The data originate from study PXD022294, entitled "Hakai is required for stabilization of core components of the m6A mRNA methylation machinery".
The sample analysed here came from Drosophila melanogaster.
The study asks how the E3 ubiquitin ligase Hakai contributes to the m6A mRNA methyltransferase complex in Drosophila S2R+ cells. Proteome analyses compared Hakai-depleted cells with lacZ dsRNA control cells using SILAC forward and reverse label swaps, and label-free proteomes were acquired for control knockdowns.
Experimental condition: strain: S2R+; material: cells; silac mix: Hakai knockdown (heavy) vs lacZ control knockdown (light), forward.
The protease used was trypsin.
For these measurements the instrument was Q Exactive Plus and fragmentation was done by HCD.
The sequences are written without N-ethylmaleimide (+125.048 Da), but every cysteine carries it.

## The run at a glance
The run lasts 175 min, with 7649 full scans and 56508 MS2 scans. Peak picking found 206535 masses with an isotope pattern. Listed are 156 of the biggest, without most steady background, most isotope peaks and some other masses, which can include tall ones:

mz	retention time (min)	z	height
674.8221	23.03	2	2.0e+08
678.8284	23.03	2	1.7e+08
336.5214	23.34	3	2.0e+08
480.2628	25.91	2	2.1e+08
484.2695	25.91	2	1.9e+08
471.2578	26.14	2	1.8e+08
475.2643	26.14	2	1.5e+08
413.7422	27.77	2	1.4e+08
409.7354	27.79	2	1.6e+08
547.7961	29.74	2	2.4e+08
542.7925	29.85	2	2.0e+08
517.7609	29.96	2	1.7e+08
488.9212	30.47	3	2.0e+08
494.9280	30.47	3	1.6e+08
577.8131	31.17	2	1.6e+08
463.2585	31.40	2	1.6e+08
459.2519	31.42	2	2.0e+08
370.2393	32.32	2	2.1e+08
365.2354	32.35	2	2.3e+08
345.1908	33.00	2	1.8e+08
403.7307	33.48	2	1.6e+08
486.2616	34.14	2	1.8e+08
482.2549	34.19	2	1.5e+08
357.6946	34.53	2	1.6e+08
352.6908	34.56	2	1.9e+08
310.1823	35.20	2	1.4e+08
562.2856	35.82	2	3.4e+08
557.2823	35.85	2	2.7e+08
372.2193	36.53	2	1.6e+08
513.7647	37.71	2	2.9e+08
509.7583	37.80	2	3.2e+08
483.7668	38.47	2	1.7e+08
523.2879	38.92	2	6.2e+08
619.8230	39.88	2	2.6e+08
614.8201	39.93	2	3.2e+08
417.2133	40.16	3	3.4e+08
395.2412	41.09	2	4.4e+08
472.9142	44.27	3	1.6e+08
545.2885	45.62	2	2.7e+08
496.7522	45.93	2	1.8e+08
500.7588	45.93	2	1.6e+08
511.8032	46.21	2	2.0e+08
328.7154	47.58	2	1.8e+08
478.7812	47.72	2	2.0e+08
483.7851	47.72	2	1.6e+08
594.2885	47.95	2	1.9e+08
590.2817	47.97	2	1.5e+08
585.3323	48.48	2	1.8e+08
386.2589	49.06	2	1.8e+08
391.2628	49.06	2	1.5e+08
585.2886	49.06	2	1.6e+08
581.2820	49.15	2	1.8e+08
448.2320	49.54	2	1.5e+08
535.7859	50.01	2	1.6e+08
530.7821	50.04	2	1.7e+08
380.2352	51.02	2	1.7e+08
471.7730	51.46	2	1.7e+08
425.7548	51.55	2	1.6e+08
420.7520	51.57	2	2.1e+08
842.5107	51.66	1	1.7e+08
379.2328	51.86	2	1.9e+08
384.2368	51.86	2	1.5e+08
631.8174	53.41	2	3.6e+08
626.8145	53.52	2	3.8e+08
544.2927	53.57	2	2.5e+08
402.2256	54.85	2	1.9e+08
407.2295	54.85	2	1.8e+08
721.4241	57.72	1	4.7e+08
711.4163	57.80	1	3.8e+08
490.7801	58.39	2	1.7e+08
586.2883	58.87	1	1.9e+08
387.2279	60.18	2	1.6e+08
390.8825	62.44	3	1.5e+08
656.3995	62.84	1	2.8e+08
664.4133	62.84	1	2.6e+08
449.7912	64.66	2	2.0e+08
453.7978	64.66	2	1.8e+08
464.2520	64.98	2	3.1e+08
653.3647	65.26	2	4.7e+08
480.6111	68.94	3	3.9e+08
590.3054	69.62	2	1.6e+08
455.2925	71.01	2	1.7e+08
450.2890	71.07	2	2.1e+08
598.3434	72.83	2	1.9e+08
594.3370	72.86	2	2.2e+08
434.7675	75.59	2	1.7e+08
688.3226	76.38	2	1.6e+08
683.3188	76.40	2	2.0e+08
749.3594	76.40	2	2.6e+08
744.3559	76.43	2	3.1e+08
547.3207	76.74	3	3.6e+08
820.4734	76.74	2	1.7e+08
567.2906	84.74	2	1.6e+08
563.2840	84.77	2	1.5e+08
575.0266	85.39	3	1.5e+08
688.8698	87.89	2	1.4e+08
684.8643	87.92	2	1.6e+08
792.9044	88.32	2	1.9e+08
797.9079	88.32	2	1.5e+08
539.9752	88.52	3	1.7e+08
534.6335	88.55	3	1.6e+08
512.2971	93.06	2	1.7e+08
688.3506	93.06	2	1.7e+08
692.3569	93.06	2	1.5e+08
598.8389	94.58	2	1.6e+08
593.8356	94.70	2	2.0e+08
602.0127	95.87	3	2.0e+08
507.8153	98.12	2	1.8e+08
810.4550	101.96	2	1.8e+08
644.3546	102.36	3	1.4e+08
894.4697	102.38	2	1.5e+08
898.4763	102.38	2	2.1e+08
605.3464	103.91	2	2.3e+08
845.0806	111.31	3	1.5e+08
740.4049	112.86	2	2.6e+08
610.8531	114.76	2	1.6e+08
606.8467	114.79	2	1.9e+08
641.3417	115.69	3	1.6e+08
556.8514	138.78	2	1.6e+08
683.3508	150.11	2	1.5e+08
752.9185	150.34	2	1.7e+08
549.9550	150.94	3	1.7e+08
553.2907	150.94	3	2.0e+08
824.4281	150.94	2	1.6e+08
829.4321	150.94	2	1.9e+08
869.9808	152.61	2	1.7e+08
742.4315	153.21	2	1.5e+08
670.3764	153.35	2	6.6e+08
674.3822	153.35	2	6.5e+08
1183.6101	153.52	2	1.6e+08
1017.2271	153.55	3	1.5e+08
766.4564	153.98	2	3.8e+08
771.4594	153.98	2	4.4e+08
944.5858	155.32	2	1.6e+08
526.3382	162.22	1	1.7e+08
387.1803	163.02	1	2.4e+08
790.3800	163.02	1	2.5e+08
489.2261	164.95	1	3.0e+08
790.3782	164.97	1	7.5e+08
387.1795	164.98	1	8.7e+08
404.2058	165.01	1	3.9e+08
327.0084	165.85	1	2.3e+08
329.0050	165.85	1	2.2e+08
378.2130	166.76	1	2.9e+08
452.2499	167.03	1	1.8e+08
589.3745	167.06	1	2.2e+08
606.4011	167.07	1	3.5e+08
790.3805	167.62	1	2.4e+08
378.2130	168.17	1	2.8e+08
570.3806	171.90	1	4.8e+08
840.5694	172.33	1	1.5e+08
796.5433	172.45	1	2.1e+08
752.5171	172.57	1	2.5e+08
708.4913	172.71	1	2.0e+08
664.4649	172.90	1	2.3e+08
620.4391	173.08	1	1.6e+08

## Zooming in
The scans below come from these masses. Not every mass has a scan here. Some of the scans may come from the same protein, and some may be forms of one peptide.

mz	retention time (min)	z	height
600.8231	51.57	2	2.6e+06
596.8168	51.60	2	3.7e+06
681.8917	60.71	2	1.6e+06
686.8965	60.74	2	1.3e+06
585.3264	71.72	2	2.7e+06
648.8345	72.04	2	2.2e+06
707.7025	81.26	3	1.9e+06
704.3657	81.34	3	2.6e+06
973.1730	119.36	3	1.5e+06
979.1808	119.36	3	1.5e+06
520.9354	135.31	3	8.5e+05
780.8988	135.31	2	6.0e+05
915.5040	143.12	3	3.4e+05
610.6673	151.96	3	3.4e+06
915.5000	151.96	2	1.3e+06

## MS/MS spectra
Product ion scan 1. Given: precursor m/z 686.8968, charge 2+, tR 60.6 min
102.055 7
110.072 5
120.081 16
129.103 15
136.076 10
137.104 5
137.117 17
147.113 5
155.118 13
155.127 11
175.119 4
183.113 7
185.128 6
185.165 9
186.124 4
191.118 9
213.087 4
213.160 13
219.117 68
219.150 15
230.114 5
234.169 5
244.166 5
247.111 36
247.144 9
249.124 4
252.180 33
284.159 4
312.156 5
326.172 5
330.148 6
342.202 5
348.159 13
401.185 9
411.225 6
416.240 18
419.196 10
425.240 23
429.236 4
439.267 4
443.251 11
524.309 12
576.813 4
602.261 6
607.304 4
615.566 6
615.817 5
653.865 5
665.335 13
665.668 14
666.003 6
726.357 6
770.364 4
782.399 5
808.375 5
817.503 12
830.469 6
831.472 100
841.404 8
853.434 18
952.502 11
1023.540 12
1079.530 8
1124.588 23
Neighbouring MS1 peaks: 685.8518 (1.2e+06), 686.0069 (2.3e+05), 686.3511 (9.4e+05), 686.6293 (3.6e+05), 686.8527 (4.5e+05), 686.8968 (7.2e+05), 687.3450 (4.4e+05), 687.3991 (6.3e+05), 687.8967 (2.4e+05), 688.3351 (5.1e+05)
Ions assigned:
185.128 y1
831.472 y7
416.240 y7++
213.160 b2
342.202 b3
443.251 b4
425.240 b4-H2O
524.309 b5-H2O
185.165 a2
102.055 immonium E
Possible identities: {"VIETVPPPQVQR(+10)": 0.70, "another sequence or form": 0.30}

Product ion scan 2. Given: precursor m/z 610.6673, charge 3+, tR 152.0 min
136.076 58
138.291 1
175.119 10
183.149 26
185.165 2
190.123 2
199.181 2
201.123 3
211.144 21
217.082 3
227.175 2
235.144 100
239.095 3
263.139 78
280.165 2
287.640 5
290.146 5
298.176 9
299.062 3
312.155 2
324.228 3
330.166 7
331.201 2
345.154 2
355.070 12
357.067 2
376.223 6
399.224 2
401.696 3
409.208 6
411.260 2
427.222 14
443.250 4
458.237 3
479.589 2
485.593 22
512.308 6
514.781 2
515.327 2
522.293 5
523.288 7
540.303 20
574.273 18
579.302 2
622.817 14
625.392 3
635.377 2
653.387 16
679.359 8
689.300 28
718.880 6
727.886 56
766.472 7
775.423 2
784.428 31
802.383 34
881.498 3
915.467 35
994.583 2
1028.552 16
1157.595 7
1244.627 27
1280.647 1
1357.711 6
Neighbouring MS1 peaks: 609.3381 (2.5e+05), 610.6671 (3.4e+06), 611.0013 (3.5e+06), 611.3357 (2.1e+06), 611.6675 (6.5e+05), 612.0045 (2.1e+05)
Ions assigned:
175.119 y1
290.146 y2
574.273 y4
287.640 y4++
689.300 y5
345.154 y5++
802.383 y6
401.696 y6++
915.467 y7
458.237 y7++
1028.552 y8
514.781 y8++
1157.595 y9
579.302 y9++
1244.627 y10
622.817 y10++
1357.711 y11
679.359 y11++
727.886 y12++
485.593 y12+++
784.428 y13++
523.288 y13+++
263.139 b2
376.223 b3
718.880 y12-H2O++
775.423 y13-H2O++
235.144 a2
183.149 LP-CO internal
199.181 II-CO internal
201.123 LS internal
211.144 LP internal
217.082 SE internal
227.175 II internal
280.165 PLS-H2O internal
298.176 PLS internal
312.155 LSE-H2O internal
324.228 LPL internal
330.166 LSE internal
411.260 LPLS internal
427.222 PLSE internal
443.250 LSEI internal
540.303 PLSEI internal
653.387 PLSEII internal
136.076 immonium Y
Possible identities: {"YVLPLSEIILDFHDR": 0.99}

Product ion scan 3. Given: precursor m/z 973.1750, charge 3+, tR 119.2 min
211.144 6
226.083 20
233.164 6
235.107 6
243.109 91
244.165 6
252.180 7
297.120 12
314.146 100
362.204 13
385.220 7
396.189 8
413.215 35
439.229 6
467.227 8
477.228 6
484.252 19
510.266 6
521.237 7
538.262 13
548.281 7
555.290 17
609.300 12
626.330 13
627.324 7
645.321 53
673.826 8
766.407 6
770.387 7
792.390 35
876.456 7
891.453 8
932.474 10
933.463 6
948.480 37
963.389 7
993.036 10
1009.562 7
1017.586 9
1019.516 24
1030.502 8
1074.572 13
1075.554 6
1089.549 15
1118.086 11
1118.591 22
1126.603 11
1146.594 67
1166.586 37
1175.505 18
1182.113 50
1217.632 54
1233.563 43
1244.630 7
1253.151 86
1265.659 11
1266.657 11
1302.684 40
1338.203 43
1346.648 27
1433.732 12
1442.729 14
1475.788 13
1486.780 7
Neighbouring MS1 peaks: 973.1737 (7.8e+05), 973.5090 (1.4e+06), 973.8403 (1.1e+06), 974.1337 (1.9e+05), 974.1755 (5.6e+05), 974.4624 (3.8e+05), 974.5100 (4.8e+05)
Ions assigned:
362.204 y3
477.228 y4
645.321 y6
792.390 y7
891.453 y8
948.480 y9
1019.516 y10
510.266 y10++
1166.586 y11
1265.659 y12
1475.788 y14
993.036 y18++
1074.572 y19++
1118.086 y20++
1146.594 y21++
1182.113 y22++
1217.632 y23++
1253.151 y24++
1302.684 y25++
1338.203 y26++
243.109 b2
314.146 b3
413.215 b4
484.252 b5
555.290 b6
626.330 b7
770.387 b9
1089.549 b11
1442.729 b14
876.456 b17++
1244.630 y24-NH3++
226.083 b2-NH3
297.120 b3-NH3
396.189 b4-NH3
467.227 b5-NH3
538.262 b6-NH3
609.300 b7-NH3
385.220 a4
211.144 PL internal
1118.591 y20++ iso1
1266.657 y12 iso1
Possible identities: {"NQAVAAAGSYRPQQPLVFAGVFPADQSK": 0.99}

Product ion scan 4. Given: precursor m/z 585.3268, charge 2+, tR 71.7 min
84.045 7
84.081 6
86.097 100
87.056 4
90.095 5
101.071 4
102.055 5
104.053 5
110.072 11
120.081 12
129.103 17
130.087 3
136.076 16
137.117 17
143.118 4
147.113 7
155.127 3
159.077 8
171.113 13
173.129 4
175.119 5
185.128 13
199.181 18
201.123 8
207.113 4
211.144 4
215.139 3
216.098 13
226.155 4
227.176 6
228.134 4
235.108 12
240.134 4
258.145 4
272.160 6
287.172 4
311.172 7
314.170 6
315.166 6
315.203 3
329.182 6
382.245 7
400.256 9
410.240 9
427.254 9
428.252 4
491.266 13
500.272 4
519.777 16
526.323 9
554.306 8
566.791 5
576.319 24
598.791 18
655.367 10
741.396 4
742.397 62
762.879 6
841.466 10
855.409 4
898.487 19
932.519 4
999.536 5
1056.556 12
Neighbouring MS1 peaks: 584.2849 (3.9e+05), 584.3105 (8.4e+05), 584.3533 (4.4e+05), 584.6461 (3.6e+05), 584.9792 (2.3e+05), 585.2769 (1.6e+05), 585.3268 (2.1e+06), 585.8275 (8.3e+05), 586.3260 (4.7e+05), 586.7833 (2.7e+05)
Ions assigned:
185.128 y1
314.170 y2
427.254 y3
526.323 y4
655.367 y5
742.397 y6
841.466 y7
898.487 y8
999.536 y9
500.272 y9++
1056.556 y10
171.113 b2
272.160 b3
329.182 b4
428.252 b5
491.266 y9-H2O++
519.777 y10-H2O++
311.172 b4-H2O
410.240 b5-H2O
143.118 a2
400.256 a5
576.319 p-H2O++
159.077 GT internal
216.098 GTG internal
240.134 TGV-H2O internal
258.145 TGV internal
315.166 GTGV internal
84.045 immonium E-H2O
86.097 immonium L/I
102.055 immonium E
Possible identities: {"LGTGVSEVLER(+10)": 0.99}

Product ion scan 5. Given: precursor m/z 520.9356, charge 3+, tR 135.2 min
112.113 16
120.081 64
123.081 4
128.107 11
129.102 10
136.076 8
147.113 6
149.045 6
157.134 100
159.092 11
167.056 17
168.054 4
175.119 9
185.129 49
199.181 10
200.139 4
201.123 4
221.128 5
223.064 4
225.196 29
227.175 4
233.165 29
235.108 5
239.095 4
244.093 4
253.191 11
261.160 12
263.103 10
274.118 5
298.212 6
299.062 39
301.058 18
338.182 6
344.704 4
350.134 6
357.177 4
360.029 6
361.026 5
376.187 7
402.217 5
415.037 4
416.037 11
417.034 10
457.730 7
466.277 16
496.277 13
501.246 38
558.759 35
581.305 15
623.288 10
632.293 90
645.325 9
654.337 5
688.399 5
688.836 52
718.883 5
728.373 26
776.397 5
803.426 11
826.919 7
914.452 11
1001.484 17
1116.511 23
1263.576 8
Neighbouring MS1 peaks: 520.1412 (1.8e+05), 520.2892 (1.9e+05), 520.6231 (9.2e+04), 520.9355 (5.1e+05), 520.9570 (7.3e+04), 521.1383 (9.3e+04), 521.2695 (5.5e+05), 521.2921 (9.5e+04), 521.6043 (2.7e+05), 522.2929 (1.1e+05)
Ions assigned:
175.119 y1
338.182 y2
466.277 y3
581.305 y4
728.373 y5
914.452 y6
457.730 y6++
1001.484 y7
501.246 y7++
1116.511 y8
558.759 y8++
1263.576 y9
632.293 y9++
688.836 y10++
185.129 b2
298.212 b3
623.288 y9-H2O++
157.134 a2
199.181 LI-CO internal
227.175 LI internal
233.165 IF-CO internal
235.108 FD-CO internal
261.160 IF internal
263.103 FD internal
274.118 SW internal
350.134 FDS internal
376.187 IFD internal
120.081 immonium F
136.076 immonium Y
159.092 immonium W
Possible identities: {"ALIFDSWFDKYR": 0.99}

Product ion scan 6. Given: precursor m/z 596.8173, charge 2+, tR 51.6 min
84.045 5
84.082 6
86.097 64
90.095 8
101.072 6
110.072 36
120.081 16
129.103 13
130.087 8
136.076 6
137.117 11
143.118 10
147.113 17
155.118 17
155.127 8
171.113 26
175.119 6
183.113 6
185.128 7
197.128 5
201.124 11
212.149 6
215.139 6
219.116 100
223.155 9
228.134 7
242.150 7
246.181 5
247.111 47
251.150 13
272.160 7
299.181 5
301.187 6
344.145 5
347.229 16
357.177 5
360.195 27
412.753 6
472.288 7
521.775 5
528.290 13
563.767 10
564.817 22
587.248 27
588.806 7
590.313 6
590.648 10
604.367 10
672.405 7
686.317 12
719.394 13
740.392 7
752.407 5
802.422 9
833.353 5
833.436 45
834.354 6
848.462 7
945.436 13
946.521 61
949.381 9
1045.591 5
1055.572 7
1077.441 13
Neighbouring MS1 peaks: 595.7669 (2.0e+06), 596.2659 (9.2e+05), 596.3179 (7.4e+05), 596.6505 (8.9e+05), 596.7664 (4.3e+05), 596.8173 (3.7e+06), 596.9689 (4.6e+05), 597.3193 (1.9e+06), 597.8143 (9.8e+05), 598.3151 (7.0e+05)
Ions assigned:
147.113 y1
246.181 y2
347.229 y3
604.367 y6
719.394 y7
833.436 y8
946.521 y9
1045.591 y10
247.111 b2
360.195 b3
129.103 y1-H2O
130.087 y1-NH3
183.113 b2-CH4SO
219.116 a2
564.817 p-CH4SO++
143.118 AV-CO internal
171.113 AV internal
201.124 VT internal
228.134 LN internal
272.160 AVT internal
84.082 immonium K-NH3
86.097 immonium L/I
Possible identities: {"M(ox)VLNDSAVTVK": 0.99}

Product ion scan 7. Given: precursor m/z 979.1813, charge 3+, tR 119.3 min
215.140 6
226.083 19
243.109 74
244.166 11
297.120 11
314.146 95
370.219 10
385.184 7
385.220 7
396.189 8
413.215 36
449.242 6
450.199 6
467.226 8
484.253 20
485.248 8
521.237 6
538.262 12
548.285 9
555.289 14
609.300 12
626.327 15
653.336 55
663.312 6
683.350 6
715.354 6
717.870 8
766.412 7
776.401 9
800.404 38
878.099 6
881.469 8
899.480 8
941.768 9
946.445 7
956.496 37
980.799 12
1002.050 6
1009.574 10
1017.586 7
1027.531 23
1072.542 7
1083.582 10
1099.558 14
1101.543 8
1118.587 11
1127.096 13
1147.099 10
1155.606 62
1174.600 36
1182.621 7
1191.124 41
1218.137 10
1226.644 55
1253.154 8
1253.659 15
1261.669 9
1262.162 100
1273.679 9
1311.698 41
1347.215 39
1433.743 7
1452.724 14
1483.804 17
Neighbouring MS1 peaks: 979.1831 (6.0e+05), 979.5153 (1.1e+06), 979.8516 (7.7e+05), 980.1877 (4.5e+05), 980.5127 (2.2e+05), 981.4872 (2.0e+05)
Compared with scan 3, this peptide measures about 18.02 Da heavier. Shared peaks include that scan's b2, b3, b4, b5, b6 and b7. Shifted by that mass, divided by the ion's charge: that scan's y18++ to 1002.050, y19++ to 1083.582, y20++ to 1127.096, y21++ to 1155.606, y22++ to 1191.124.
Ions assigned:
370.219 y3
485.248 y4
653.336 y6
800.404 y7
899.480 y8
956.496 y9
1027.531 y10
1174.600 y11
1273.679 y12
1483.804 y14
1002.050 y18++
1083.582 y19++
1127.096 y20++
1155.606 y21++
1191.124 y22++
1226.644 y23++
1262.162 y24++
1311.698 y25++
1347.215 y26++
243.109 b2
314.146 b3
413.215 b4
484.253 b5
555.289 b6
626.327 b7
683.350 b8
1099.558 b11
1452.724 b14
881.469 b17++
1118.587 y20-NH3++
1147.099 y21-NH3++
1182.621 y22-NH3++
1218.137 y23-NH3++
1253.154 y24-H2O++
1253.659 y24-NH3++
226.083 b2-NH3
297.120 b3-NH3
396.189 b4-NH3
467.226 b5-NH3
538.262 b6-NH3
609.300 b7-NH3
385.220 a4
Possible identities: {"NQAVAAAGSYR(+10)PQQPLVFAGVFPADQSK(+8)": 0.99}

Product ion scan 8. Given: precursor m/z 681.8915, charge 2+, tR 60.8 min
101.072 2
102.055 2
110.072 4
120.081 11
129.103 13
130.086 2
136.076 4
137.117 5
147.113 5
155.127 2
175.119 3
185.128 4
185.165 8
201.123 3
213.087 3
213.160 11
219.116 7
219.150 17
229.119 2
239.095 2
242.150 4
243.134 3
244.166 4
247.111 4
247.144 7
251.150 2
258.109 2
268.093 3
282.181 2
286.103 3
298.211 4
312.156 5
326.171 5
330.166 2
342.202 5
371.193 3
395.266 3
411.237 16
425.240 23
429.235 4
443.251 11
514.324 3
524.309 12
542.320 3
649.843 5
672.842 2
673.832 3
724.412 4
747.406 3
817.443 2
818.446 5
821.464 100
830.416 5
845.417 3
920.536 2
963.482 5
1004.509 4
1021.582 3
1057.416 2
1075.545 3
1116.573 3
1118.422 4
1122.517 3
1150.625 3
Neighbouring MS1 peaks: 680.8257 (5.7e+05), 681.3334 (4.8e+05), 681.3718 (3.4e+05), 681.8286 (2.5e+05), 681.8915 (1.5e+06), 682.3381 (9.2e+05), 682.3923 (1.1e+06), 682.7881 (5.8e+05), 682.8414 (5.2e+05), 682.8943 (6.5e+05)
Ions assigned:
175.119 y1
724.412 y6
821.464 y7
411.237 y7++
920.536 y8
1021.582 y9
1150.625 y10
213.160 b2
342.202 b3
443.251 b4
542.320 b5
425.240 b4-H2O
524.309 b5-H2O
185.165 a2
514.324 a5
201.123 TV internal
243.134 IE internal
312.156 ETV-H2O internal
330.166 ETV internal
101.072 immonium Q
102.055 immonium E
Possible identities: {"VIETVPPPQVQR": 0.99}

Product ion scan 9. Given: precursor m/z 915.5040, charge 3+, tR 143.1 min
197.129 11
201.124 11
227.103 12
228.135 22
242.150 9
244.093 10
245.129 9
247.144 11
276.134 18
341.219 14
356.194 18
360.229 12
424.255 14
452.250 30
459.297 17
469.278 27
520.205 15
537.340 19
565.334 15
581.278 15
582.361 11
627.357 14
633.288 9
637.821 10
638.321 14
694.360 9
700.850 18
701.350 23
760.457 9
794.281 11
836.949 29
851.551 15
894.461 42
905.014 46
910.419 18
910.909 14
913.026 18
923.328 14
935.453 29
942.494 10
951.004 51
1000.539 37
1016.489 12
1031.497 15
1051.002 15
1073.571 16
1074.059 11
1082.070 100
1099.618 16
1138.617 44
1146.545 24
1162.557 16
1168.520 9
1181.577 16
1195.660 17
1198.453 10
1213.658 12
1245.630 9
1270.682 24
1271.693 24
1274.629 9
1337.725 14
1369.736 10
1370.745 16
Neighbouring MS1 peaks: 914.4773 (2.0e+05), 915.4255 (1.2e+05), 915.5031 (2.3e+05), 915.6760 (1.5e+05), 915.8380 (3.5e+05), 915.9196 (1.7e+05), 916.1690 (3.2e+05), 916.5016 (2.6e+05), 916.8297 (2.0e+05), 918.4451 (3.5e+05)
Ions assigned:
760.457 y7
836.949 y15++
894.461 y16++
951.004 y17++
1000.539 y18++
1082.070 y19++
1138.617 y20++
242.150 b3
356.194 b4
469.278 b5
582.361 b6
1213.658 b22++
942.494 y17-NH3++
452.250 b5-NH3
565.334 b6-NH3
341.219 LNL internal
Possible identities: {"GALNLIYVLN(deam)GKLEQNQDIQSLATK": 0.85, "another sequence or form": 0.15}

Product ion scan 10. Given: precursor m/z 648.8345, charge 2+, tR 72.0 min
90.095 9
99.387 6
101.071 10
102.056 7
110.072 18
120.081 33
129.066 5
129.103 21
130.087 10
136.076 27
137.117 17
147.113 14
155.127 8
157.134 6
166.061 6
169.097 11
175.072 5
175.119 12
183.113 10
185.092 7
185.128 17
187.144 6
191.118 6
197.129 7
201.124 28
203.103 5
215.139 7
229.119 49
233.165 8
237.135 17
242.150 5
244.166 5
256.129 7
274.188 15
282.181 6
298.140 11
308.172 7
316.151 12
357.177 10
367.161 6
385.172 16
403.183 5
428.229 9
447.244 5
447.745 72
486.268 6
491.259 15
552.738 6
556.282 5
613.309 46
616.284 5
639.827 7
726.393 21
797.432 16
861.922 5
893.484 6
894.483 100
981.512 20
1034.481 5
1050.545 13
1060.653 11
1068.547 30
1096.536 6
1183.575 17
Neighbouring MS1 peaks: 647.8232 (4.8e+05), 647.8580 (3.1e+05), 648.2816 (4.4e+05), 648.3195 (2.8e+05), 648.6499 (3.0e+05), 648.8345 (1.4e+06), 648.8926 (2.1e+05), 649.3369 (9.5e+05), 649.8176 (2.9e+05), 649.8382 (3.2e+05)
Ions assigned:
185.128 y1
428.229 y3
556.282 y4
613.309 y5
726.393 y6
797.432 y7
894.483 y8
447.745 y8++
981.512 y9
491.259 y9++
1068.547 y10
1183.575 y11
229.119 b2
316.151 b3
403.183 b4
1050.545 y10-H2O
298.140 b3-H2O
385.172 b4-H2O
201.124 a2
639.827 p-H2O++
169.097 PA internal
175.072 SS internal
185.092 SP internal
242.150 ALG internal
256.129 SPA internal
282.181 PAL internal
101.071 immonium Q
Possible identities: {"IDSSPALGQGWR(+10)": 0.99}

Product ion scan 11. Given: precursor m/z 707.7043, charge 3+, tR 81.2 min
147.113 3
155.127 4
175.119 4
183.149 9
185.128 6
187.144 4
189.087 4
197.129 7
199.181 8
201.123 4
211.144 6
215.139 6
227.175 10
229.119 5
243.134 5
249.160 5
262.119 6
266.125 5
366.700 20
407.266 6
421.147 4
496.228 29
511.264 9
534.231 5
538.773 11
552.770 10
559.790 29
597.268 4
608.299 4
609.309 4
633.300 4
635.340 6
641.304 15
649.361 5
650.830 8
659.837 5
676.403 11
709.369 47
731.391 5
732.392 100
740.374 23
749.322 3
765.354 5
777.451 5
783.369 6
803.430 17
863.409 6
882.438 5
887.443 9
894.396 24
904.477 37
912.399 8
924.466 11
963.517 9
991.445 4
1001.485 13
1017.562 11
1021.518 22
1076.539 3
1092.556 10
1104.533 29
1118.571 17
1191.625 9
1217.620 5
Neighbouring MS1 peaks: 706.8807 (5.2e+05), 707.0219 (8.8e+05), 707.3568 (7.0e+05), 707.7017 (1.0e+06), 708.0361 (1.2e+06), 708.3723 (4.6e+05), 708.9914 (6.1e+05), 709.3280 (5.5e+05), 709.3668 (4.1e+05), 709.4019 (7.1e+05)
Ions assigned:
185.128 y1
635.340 y5
732.392 y6
366.700 y6++
803.430 y7
904.477 y8
1017.562 y9
243.134 b2
765.354 b7
894.396 b8
991.445 b9
496.228 b9++
1104.533 b10
552.770 b10++
1217.620 b11
609.309 b11++
659.837 b12++
650.830 b12-H2O++
215.139 a2
1076.539 a10
183.149 PI-CO internal
199.181 II-CO internal
201.123 VT internal
211.144 PI internal
227.175 II internal
266.125 HGA internal
Possible identities: {"LEQEHGAEPIITAPSVTYR(+10)": 0.99}

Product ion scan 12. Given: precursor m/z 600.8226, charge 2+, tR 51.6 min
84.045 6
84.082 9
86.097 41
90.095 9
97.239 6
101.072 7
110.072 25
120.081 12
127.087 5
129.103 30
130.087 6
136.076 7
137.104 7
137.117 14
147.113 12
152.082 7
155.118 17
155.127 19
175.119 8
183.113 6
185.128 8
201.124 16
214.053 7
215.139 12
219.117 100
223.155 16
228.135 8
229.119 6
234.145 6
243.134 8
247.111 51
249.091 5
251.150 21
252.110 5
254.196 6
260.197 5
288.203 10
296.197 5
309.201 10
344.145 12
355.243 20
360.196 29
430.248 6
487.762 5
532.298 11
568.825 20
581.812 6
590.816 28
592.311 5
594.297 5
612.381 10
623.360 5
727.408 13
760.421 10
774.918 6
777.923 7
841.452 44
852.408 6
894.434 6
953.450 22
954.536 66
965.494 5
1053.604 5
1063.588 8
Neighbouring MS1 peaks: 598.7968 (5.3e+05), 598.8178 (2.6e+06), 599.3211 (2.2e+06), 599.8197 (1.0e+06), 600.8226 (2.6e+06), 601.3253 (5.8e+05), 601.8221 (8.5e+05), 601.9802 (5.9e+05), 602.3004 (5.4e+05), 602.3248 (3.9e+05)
Compared with scan 6, the neutral mass is about 8.01 Da heavier. Shared peaks include that scan's b2 and b3. Moved by the same mass: scan 6's y1 to 155.127, y2 to 254.196, y3 to 355.243, y6 to 612.381, y7 to 727.408.
Ions assigned:
155.127 y1
254.196 y2
355.243 y3
612.381 y6
727.408 y7
841.452 y8
954.536 y9
1053.604 y10
247.111 b2
360.196 b3
137.117 y1-H2O
183.113 b2-CH4SO
296.197 b3-CH4SO
219.117 a2
568.825 p-CH4SO++
592.311 p-NH3++
201.124 VT internal
228.135 LN internal
86.097 immonium L/I
Possible identities: {"M(ox)VLNDSAVTVK(+8)": 0.99}

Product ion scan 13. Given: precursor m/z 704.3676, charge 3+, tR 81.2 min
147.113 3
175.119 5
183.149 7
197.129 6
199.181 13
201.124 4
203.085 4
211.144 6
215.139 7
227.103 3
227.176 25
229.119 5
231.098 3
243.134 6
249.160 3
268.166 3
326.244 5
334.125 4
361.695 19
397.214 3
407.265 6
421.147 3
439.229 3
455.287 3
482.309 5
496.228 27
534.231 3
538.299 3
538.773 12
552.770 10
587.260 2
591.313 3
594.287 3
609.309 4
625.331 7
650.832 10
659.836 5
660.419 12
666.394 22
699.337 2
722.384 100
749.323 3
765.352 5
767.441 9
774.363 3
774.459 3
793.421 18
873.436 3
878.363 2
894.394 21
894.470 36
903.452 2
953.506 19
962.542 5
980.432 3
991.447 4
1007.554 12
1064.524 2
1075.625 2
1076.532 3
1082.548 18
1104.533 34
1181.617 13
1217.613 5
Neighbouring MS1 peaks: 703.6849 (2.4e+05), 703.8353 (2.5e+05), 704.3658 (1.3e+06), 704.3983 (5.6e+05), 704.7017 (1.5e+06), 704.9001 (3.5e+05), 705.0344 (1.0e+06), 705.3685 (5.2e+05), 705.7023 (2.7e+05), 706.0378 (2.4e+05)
Relative to scan 11, the neutral mass is about 10.01 Da lighter. Shared peaks include that scan's b8, b9, b9++, b10, b10++, b11, b11++ and b12++. Moved by the same mass, divided by the ion's charge: that scan's y1 to 175.119, y5 to 625.331, y6 to 722.384, y6++ to 361.695, y7 to 793.421.
Ions assigned:
175.119 y1
439.229 y3
538.299 y4
625.331 y5
722.384 y6
361.695 y6++
793.421 y7
397.214 y7++
894.470 y8
1007.554 y9
243.134 b2
765.352 b7
894.394 b8
991.447 b9
496.228 b9++
1104.533 b10
552.770 b10++
1217.613 b11
609.309 b11++
659.836 b12++
650.832 b12-H2O++
215.139 a2
1076.532 a10
183.149 PI-CO internal
199.181 II-CO internal
201.124 VT internal
211.144 PI internal
227.103 EP internal
227.176 II internal
Possible identities: {"LEQEHGAEPIITAPSVTYR": 0.99}

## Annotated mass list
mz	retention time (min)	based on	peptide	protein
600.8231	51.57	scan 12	M(ox)VLNDSAVTVK(+8)	waw
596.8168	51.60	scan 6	M(ox)VLNDSAVTVK	waw
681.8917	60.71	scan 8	VIETVPPPQVQR	waw
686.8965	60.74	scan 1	VIETVPPPQVQR(+10) (uncertain)	waw, if the peptide is right
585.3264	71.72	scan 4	LGTGVSEVLER(+10)	waw
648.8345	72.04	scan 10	IDSSPALGQGWR(+10)	waw
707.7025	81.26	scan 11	LEQEHGAEPIITAPSVTYR(+10)	waw
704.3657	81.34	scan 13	LEQEHGAEPIITAPSVTYR	waw
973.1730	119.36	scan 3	NQAVAAAGSYRPQQPLVFAGVFPADQSK	waw
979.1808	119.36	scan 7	NQAVAAAGSYR(+10)PQQPLVFAGVFPADQSK(+8)	waw
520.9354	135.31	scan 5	ALIFDSWFDKYR	waw
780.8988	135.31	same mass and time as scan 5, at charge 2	ALIFDSWFDKYR	waw
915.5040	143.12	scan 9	GALNLIYVLN(deam)GKLEQNQDIQSLATK	waw
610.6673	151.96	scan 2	YVLPLSEIILDFHDR	waw
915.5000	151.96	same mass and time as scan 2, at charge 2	YVLPLSEIILDFHDR	waw

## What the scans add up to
- Scans 2, 3, 4, 5, 6, 7, 8, 9, 10, 11, 12 and 13: 9 peptides of Translation factor waclaw, mitochondrial (waw, Q9VRH6). These scans cover residues 259-281, 287-323, 372-399, 410-432, 448-466 and 545-559 of its 696 residues. Scan 1 may belong here too.